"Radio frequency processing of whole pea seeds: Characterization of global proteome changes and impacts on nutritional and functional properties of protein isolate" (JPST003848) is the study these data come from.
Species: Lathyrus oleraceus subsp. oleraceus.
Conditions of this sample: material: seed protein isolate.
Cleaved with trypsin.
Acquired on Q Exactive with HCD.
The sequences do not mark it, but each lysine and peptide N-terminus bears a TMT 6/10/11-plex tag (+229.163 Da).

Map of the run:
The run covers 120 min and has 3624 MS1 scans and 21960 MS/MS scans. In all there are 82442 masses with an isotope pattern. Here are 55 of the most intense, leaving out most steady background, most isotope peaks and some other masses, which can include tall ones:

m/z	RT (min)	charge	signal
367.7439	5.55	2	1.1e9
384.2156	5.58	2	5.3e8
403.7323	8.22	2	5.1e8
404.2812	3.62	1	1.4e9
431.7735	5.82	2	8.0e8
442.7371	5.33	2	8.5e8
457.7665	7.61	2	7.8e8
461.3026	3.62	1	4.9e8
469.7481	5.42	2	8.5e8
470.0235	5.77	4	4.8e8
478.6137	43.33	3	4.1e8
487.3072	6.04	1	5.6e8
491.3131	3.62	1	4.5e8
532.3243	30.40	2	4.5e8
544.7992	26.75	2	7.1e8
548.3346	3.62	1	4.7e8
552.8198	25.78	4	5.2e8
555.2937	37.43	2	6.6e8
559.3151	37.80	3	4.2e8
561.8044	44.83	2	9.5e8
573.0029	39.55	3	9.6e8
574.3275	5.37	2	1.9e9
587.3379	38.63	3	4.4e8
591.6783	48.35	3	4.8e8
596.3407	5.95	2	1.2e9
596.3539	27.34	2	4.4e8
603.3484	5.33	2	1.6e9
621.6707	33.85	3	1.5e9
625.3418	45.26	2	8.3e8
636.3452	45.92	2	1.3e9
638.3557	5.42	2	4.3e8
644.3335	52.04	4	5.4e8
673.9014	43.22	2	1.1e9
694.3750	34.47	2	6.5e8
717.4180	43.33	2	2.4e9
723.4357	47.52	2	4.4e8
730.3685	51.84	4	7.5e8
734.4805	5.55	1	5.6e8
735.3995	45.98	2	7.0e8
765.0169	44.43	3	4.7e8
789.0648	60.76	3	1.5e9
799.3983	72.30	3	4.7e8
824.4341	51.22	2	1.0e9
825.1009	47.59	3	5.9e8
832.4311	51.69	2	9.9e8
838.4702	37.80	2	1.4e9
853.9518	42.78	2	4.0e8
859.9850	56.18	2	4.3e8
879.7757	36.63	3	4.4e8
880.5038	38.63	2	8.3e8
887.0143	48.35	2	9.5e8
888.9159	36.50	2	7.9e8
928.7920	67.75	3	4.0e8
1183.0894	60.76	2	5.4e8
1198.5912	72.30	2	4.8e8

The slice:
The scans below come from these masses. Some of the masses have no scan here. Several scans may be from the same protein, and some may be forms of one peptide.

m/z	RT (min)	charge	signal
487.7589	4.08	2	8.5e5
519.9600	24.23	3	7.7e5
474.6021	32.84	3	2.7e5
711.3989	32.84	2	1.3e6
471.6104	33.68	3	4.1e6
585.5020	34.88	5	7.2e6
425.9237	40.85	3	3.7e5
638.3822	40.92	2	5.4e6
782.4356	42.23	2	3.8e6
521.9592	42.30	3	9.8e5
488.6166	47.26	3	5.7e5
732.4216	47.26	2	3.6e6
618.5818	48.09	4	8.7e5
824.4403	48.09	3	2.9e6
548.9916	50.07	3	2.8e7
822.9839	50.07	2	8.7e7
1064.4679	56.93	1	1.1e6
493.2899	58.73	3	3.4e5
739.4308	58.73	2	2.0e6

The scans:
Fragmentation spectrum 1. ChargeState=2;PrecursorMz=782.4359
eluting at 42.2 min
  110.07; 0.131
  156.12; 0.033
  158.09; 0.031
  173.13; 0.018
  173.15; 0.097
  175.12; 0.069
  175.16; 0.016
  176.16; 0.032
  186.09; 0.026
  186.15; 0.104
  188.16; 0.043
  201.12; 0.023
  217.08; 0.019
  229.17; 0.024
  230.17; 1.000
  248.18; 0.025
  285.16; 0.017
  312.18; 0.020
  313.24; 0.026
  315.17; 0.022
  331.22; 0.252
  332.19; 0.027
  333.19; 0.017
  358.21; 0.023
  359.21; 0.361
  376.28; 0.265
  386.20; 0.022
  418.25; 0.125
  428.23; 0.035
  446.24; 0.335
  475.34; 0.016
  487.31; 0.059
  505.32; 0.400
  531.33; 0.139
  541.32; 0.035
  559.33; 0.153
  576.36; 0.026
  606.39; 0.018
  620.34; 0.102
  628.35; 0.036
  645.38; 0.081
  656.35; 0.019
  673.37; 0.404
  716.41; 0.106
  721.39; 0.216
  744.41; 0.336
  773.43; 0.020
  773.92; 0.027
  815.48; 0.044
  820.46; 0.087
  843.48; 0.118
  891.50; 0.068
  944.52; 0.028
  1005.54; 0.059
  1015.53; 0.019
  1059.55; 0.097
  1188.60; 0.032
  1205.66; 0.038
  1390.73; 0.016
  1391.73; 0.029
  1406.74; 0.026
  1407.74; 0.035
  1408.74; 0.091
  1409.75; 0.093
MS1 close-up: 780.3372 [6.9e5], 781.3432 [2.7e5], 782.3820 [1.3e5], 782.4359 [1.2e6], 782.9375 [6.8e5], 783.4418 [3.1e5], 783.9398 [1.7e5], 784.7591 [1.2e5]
Peptide matches:
1. ESLNAVTDEK (0.99)
Matched peaks:
NA-CO internal 158.09
SL-CO internal 173.13
NA internal 186.09
SL internal 201.12
TD internal 217.08
cleaved tag 230.17
NAV internal 285.16
SLN internal 315.17
a1 331.22
b1 359.21
y1 376.28
SLNA internal 386.20
a2 418.25
b2-H2O 428.23
b2 446.24
y2-H2O 487.31
y2 505.32
a3 531.33
b3-H2O 541.32
b3 559.33
y3 620.34
a4 645.38
b4-NH3 656.35
b4 673.37
a5 716.41
y4 721.39
b5 744.41
prec-H2O^2+ 773.43
prec-NH3^2+ 773.92
a6 815.48
y5 820.46
b6 843.48
y6 891.50
b7 944.52
y7 1005.54
b8 1059.55
b9 1188.60
y9 1205.66

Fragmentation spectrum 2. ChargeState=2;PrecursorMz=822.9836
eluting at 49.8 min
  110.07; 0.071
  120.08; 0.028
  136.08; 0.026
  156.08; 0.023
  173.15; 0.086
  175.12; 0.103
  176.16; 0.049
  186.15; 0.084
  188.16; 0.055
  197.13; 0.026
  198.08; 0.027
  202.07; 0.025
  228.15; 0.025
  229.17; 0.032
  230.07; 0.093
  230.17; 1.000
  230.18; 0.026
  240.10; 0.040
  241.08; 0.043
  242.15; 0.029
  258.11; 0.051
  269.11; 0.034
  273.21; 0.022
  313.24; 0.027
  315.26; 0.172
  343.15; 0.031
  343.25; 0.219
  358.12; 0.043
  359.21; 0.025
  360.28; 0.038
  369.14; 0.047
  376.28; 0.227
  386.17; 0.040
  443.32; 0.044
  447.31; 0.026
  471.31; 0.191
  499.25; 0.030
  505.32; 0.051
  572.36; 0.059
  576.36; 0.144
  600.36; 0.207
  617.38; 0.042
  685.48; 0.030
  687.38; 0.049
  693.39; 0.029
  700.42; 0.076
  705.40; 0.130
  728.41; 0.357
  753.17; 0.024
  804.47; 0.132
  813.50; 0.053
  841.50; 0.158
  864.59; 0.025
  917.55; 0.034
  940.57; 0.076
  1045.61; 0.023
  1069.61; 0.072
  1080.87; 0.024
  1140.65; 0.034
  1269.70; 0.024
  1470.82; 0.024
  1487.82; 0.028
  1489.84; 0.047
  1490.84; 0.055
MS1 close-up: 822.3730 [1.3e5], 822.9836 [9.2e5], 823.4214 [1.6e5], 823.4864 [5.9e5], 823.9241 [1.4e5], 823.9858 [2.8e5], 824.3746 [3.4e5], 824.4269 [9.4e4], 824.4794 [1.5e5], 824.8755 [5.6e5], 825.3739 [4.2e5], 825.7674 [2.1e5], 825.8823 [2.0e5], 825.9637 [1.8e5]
Peptide matches:
1. LQEQIVEAEK (0.99)
Matched peaks:
cleaved tag 230.17
QE-H2O internal 240.10
QI internal 242.15
QE internal 258.11
a1 315.26
b1 343.25
y1 376.28
QEQ internal 386.17
a2 443.32
b2 471.31
QEQI internal 499.25
y2 505.32
a3 572.36
y3 576.36
b3 600.36
y4-H2O 687.38
a4 700.42
y4 705.40
b4 728.41
y5 804.47
a5 813.50
b5 841.50
y6 917.55
b6 940.57
y7 1045.61
b7 1069.61
b8 1140.65

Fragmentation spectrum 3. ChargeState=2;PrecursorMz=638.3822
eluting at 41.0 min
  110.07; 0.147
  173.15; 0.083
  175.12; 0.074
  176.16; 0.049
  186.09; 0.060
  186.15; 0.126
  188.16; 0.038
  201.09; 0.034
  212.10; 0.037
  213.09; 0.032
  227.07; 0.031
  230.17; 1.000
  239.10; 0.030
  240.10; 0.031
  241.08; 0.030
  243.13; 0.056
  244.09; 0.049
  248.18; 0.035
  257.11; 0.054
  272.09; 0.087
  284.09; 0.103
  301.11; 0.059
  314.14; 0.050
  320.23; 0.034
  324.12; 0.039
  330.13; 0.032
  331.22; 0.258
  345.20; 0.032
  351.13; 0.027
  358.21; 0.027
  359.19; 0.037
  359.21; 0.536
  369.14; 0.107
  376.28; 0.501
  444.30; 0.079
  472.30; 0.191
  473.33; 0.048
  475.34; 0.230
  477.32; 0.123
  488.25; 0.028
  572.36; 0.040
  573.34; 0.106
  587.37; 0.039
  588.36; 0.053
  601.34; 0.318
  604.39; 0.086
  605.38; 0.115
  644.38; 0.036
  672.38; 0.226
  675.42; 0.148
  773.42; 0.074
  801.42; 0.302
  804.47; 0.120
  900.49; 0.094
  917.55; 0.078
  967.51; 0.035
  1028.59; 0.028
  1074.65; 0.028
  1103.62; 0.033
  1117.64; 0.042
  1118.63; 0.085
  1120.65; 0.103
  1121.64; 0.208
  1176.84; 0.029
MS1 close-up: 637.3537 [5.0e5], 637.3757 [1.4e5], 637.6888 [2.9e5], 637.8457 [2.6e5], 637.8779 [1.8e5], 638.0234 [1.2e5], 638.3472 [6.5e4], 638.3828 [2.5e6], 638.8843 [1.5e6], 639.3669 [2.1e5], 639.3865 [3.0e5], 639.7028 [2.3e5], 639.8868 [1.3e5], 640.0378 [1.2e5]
Peptide matches:
1. ELEAEVK (0.99)
Matched peaks:
EA internal 201.09
cleaved tag 230.17
LE internal 243.13
EAE internal 330.13
a1 331.22
b1 359.21
y1 376.28
a2 444.30
b2 472.30
y2 475.34
a3 573.34
b3 601.34
y3 604.39
a4 644.38
b4 672.38
y4 675.42
a5 773.42
b5 801.42
y5 804.47
b6 900.49
y6 917.55

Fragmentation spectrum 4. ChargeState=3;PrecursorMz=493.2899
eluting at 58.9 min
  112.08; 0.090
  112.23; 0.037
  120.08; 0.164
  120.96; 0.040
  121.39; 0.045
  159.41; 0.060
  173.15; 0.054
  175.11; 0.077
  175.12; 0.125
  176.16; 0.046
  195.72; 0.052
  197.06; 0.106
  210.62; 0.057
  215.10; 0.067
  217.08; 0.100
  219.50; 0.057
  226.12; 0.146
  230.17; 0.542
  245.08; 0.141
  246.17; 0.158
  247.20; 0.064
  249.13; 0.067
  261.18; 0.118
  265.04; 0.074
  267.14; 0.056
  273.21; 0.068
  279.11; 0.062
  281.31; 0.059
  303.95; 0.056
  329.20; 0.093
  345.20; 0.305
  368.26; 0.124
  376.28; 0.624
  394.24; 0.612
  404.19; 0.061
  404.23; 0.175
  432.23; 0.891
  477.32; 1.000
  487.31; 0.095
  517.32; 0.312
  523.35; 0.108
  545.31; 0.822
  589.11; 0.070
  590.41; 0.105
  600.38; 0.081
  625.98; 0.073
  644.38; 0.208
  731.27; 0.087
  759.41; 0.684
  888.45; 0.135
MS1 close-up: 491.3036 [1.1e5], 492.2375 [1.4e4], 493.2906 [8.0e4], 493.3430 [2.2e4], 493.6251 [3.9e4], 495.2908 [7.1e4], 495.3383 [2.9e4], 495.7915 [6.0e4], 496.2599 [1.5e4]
Peptide matches:
1. DSLVDELTK (0.99)
Matched peaks:
VD internal 215.10
DE-CO internal 217.08
cleaved tag 230.17
DE internal 245.08
b1 345.20
y1 376.28
a2 404.23
b2 432.23
y2 477.32
a3 517.32
b3 545.31
y3 590.41
b4 644.38
b5 759.41
b6 888.45

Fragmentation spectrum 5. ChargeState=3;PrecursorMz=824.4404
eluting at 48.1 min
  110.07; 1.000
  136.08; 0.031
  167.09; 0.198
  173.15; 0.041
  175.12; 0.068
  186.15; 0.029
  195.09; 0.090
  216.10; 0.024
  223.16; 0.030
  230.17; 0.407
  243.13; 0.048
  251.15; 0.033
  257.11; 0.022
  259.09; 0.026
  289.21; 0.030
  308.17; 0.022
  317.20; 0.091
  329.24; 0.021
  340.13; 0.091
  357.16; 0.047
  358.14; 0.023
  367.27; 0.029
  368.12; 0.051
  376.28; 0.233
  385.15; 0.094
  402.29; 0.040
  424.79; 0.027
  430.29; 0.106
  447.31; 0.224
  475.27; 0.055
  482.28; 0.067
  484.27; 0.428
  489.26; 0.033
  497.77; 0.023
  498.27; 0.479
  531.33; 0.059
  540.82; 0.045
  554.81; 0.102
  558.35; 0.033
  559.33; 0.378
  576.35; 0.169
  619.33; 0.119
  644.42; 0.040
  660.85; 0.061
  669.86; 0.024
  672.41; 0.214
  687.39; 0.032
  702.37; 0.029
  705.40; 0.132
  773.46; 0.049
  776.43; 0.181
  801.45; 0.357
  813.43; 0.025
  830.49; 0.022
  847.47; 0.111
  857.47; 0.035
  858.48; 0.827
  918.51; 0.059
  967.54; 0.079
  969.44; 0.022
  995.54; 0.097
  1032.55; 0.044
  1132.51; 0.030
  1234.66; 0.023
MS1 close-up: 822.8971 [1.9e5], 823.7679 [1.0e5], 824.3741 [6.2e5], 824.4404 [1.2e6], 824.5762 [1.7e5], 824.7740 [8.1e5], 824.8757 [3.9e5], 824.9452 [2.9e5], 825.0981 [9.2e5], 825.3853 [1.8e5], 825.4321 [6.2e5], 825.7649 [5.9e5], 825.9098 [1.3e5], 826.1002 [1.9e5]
Peptide matches:
1. SLELEGHIETTNAAAEEAK (0.99)
Matched peaks:
imm H 110.07
GH-CO internal 167.09
GH internal 195.09
TN internal 216.10
HI-CO internal 223.16
cleaved tag 230.17
LE internal 243.13
HI internal 251.15
EE internal 259.09
a1 289.21
GHI internal 308.17
b1 317.20
y1 376.28
a2 402.29
b2 430.29
y2 447.31
b7-H2O^2+ 489.26
b7^2+ 498.27
a3 531.33
b8^2+ 554.81
y3-H2O 558.35
b3 559.33
y3 576.35
b9^2+ 619.33
a4 644.42
b10-H2O^2+ 660.85
b10^2+ 669.86
b4 672.41
y4-H2O 687.39
y4 705.40
a5 773.46
y5 776.43
b5 801.45
a6 830.49
y6 847.47
b6 858.48
y7 918.51
a7 967.54
b7 995.54
y8 1032.55
y10 1234.66

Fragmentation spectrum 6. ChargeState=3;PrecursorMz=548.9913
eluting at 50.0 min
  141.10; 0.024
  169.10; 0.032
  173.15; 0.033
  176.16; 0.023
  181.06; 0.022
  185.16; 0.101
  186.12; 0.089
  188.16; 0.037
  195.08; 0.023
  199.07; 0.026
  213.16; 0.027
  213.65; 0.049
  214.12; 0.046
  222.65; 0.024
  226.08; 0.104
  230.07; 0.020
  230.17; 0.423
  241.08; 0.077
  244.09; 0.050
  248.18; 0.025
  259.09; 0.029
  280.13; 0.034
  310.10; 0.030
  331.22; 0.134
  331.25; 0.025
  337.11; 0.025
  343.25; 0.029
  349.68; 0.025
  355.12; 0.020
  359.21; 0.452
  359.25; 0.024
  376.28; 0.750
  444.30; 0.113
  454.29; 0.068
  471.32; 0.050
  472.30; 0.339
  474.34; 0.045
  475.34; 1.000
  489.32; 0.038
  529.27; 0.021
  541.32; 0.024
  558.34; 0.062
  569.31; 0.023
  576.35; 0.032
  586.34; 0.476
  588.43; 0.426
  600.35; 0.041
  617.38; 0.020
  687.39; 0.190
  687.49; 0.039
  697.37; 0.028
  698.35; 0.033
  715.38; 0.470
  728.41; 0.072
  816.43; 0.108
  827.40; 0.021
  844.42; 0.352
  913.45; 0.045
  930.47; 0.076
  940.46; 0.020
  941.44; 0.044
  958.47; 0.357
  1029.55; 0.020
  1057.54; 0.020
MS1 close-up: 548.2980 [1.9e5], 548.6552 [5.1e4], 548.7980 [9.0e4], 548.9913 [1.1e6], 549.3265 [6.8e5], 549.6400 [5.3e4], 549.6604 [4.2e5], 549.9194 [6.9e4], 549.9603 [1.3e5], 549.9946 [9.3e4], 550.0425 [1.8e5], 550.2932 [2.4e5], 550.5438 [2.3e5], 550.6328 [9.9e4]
The same neutral mass as scan 2, at another charge and at about the same time. The peaks in common include that scan's b1, b2, b3, b4, y1 and y3.
Peptide matches:
1. LQEQIVEAEK (0.95)
Matched peaks:
cleaved tag 230.17
b1 343.25
y1-NH3 359.25
y1 376.28
b2-NH3 454.29
b2 471.32
y3-H2O 558.34
y3 576.35
b3 600.35
y4-H2O 687.39
b4 728.41

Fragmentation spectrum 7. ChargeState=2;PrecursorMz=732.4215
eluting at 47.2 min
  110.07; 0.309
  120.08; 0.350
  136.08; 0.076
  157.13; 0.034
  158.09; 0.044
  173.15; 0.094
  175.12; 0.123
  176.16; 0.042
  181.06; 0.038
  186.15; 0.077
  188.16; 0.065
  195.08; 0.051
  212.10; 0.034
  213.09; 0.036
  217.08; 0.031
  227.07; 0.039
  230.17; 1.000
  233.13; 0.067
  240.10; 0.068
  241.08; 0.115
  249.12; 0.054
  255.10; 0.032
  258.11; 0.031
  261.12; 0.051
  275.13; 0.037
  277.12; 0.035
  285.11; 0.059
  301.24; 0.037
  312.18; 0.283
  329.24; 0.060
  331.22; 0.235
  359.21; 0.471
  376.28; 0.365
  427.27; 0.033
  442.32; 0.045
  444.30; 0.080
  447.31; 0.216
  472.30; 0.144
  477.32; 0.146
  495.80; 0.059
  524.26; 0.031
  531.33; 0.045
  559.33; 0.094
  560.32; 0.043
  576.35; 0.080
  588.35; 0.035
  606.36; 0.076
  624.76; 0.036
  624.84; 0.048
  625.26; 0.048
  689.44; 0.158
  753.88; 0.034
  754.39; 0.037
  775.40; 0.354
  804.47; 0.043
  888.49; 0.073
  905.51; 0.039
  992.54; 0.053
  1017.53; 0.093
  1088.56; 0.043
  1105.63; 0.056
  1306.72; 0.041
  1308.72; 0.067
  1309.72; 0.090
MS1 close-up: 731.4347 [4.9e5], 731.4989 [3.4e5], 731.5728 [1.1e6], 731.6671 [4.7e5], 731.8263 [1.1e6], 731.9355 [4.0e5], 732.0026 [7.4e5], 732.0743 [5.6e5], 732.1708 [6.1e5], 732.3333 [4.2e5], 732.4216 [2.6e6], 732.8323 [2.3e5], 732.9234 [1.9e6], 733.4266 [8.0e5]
Peptide matches:
1. ELSTDLEAK (0.99)
Matched peaks:
cleaved tag 230.17
a1 331.22
b1 359.21
y1 376.28
a2 444.30
y2 447.31
b2 472.30
a3 531.33
b3 559.33
y3 576.35
y4 689.44
b5 775.40
y5 804.47
b6 888.49
y6 905.51
y7 992.54
b7 1017.53
b8 1088.56
y8 1105.63

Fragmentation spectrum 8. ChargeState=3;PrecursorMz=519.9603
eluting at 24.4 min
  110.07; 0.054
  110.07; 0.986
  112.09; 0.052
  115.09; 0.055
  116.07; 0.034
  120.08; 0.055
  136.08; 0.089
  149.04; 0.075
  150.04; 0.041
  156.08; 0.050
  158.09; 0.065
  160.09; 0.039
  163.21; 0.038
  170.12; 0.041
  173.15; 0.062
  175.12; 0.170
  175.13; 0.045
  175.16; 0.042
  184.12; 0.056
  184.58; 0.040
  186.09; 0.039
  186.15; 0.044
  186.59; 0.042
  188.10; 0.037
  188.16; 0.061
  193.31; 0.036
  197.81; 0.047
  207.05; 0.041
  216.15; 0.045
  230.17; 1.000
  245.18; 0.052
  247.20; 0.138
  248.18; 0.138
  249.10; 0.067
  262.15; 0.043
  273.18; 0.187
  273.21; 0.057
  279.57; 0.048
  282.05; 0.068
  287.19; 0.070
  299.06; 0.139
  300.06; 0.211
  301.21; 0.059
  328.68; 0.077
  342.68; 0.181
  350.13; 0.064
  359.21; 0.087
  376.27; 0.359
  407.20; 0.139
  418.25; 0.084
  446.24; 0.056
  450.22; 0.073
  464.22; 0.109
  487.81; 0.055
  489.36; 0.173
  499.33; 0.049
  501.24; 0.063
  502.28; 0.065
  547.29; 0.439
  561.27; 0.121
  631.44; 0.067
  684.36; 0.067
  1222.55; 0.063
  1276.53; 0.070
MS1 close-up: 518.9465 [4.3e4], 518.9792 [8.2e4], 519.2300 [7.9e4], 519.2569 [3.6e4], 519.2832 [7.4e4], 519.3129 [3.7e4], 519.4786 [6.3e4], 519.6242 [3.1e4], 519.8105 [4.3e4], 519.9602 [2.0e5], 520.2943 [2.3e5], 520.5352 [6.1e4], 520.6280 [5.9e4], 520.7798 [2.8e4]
Peptide matches:
1. TSEHENAALK (0.99)
Matched peaks:
imm H 110.07
cleaved tag 230.17
y2^2+ 245.18
b4^2+ 342.68
y1 376.27
b5^2+ 407.20
b2 418.25
b6^2+ 464.22
y2 489.36
b3 547.29
y4 631.44
b4 684.36

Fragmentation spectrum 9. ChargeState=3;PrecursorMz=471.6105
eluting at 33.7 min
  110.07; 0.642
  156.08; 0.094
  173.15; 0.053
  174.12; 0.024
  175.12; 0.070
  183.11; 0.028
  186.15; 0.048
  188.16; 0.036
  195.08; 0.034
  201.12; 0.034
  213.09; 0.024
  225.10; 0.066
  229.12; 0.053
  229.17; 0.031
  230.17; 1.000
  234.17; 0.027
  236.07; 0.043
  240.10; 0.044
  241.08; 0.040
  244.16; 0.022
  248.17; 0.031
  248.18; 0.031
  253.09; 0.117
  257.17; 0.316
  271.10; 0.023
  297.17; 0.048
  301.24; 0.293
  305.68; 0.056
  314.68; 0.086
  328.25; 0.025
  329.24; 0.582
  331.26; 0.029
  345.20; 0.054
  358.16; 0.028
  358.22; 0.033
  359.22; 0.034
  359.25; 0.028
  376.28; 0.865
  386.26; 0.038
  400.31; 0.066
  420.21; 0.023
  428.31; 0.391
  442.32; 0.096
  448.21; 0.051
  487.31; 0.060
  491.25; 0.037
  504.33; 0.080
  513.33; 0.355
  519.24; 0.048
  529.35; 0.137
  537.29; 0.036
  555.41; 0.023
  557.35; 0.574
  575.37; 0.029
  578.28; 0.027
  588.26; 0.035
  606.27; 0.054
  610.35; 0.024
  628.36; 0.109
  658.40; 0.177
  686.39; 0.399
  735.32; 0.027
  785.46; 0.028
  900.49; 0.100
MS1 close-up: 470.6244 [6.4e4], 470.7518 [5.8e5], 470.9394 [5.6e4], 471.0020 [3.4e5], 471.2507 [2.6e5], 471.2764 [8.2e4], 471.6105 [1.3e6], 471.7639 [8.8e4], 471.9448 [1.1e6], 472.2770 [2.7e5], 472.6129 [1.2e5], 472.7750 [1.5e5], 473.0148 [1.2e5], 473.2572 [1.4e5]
Peptide matches:
1. VVEEVDHK (0.99)
Matched peaks:
imm H 110.07
VE-CO internal 201.12
DH-CO internal 225.10
VE internal 229.12
cleaved tag 230.17
DH internal 253.09
y2^2+ 257.17
a1 301.24
y3-H2O^2+ 305.68
y3^2+ 314.68
b1 329.24
VEE internal 358.16
y1-NH3 359.25
y1 376.28
a2 400.31
b2 428.31
y2 513.33
a3 529.35
b3 557.35
y3-H2O 610.35
y3 628.36
a4 658.40
b4 686.39
b5 785.46
b6 900.49

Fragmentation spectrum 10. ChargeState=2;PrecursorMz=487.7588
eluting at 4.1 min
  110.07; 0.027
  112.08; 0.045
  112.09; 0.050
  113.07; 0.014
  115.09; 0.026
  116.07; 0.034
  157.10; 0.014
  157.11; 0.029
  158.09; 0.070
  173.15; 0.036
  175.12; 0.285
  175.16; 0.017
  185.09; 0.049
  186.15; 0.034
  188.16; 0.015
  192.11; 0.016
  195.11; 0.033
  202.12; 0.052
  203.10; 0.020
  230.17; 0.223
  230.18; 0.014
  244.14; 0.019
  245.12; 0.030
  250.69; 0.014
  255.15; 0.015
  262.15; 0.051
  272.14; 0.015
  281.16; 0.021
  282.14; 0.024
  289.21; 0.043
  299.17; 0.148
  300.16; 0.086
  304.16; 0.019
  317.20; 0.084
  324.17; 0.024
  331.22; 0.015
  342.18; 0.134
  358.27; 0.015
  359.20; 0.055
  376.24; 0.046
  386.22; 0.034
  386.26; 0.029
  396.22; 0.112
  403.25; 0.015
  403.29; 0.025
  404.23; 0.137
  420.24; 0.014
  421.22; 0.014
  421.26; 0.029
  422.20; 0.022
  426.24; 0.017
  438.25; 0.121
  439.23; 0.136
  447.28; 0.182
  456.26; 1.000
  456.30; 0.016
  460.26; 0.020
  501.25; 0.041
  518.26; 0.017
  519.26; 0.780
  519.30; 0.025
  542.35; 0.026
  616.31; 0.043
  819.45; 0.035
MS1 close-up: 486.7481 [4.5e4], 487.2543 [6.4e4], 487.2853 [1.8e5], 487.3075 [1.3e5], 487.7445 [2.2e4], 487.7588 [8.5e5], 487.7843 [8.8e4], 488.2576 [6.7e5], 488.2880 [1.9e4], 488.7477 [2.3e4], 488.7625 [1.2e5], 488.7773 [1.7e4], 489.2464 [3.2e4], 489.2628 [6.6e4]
Peptide matches:
1. SSDPPSR (0.99)
Matched peaks:
imm R-NH3 112.09
PS-CO internal 157.10
y1-H2O 157.11
y1-NH3 158.09
y1 175.12
PS internal 185.09
PP internal 195.11
cleaved tag 230.17
y2-H2O 244.14
y2-NH3 245.12
y2 262.15
PPS internal 282.14
a1 289.21
b1 317.20
y3-NH3 342.18
y3 359.20
a2 376.24
b2-H2O 386.22
b2 404.23
y4-H2O 438.25
y4-NH3 439.23
y4 456.26
b3-H2O 501.25
b3 519.26
b4 616.31

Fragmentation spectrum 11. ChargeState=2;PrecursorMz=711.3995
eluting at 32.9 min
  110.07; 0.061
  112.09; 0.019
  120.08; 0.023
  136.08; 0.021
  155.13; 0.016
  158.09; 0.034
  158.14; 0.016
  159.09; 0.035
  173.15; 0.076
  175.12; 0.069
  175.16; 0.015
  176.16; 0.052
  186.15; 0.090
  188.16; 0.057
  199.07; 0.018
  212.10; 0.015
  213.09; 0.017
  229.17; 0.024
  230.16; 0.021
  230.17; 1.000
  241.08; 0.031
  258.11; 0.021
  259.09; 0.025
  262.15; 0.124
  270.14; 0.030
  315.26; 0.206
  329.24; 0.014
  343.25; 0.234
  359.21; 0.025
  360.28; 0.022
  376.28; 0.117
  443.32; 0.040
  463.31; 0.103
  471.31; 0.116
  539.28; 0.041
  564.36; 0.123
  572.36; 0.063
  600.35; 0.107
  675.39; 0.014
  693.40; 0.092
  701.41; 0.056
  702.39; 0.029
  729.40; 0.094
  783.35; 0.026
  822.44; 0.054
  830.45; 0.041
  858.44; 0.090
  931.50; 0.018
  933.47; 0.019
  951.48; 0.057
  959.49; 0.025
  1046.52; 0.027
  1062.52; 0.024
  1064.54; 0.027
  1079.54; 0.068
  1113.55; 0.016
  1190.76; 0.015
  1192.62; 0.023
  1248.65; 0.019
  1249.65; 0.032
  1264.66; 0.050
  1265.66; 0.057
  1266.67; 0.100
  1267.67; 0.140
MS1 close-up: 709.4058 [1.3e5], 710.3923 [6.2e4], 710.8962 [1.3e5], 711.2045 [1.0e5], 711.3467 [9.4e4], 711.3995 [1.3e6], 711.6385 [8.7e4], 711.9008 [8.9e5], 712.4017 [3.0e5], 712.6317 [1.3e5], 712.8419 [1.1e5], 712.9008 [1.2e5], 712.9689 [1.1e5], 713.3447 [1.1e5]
Peptide matches:
1. LQEEETSK (0.99)
Matched peaks:
cleaved tag 230.17
a1 315.26
b1 343.25
y1 376.28
a2 443.32
y2 463.31
b2 471.31
y3 564.36
a3 572.36
b3 600.35
y4-H2O 675.39
y4 693.40
a4 701.41
prec-H2O^2+ 702.39
b4 729.40
y5 822.44
a5 830.45
b5 858.44
a6 931.50
y6-H2O 933.47
y6 951.48
b6 959.49
b7 1046.52
y7-NH3 1062.52
y7 1079.54

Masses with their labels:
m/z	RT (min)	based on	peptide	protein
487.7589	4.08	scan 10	SSDPPSR	Uncharacterized protein (A0A9D4VSV0)
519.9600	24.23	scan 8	TSEHENAALK	Uncharacterized protein (A0A9D4VSV0)
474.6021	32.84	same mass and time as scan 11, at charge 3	LQEEETSK	Uncharacterized protein (A0A9D4VSV0)
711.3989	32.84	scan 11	LQEEETSK	Uncharacterized protein (A0A9D4VSV0)
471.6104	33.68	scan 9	VVEEVDHK	Uncharacterized protein (A0A9D4VSV0)
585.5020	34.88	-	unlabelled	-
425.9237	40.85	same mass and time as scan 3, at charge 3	ELEAEVK	Uncharacterized protein (A0A9D4VSV0)
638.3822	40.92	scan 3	ELEAEVK	Uncharacterized protein (A0A9D4VSV0)
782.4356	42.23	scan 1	ESLNAVTDEK	Uncharacterized protein (A0A9D4VSV0)
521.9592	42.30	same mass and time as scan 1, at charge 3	ESLNAVTDEK	Uncharacterized protein (A0A9D4VSV0)
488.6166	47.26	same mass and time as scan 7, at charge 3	ELSTDLEAK	Uncharacterized protein (A0A9D4VSV0)
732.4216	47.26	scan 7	ELSTDLEAK	Uncharacterized protein (A0A9D4VSV0)
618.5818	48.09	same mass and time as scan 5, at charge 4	SLELEGHIETTNAAAEEAK	Uncharacterized protein (A0A9D4VSV0)
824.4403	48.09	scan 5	SLELEGHIETTNAAAEEAK	Uncharacterized protein (A0A9D4VSV0)
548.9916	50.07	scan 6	LQEQIVEAEK	Uncharacterized protein (A0A9D4VSV0)
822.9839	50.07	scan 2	LQEQIVEAEK	Uncharacterized protein (A0A9D4VSV0)
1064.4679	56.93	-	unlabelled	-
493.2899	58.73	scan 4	DSLVDELTK	Uncharacterized protein (A0A9D4VSV0)
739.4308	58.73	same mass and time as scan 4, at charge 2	DSLVDELTK	Uncharacterized protein (A0A9D4VSV0)

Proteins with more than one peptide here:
- Scans 1, 2, 3, 4, 5, 6, 7, 8, 9, 10 and 11: 10 peptides of Uncharacterized protein (KIW84_074098, A0A9D4VSV0). These scans cover residues 16-23, 75-81, 92-98, 106-115, 142-151, 307-315, 359-366, 413-421, 471-489 and 700-709 of its 1360 residues.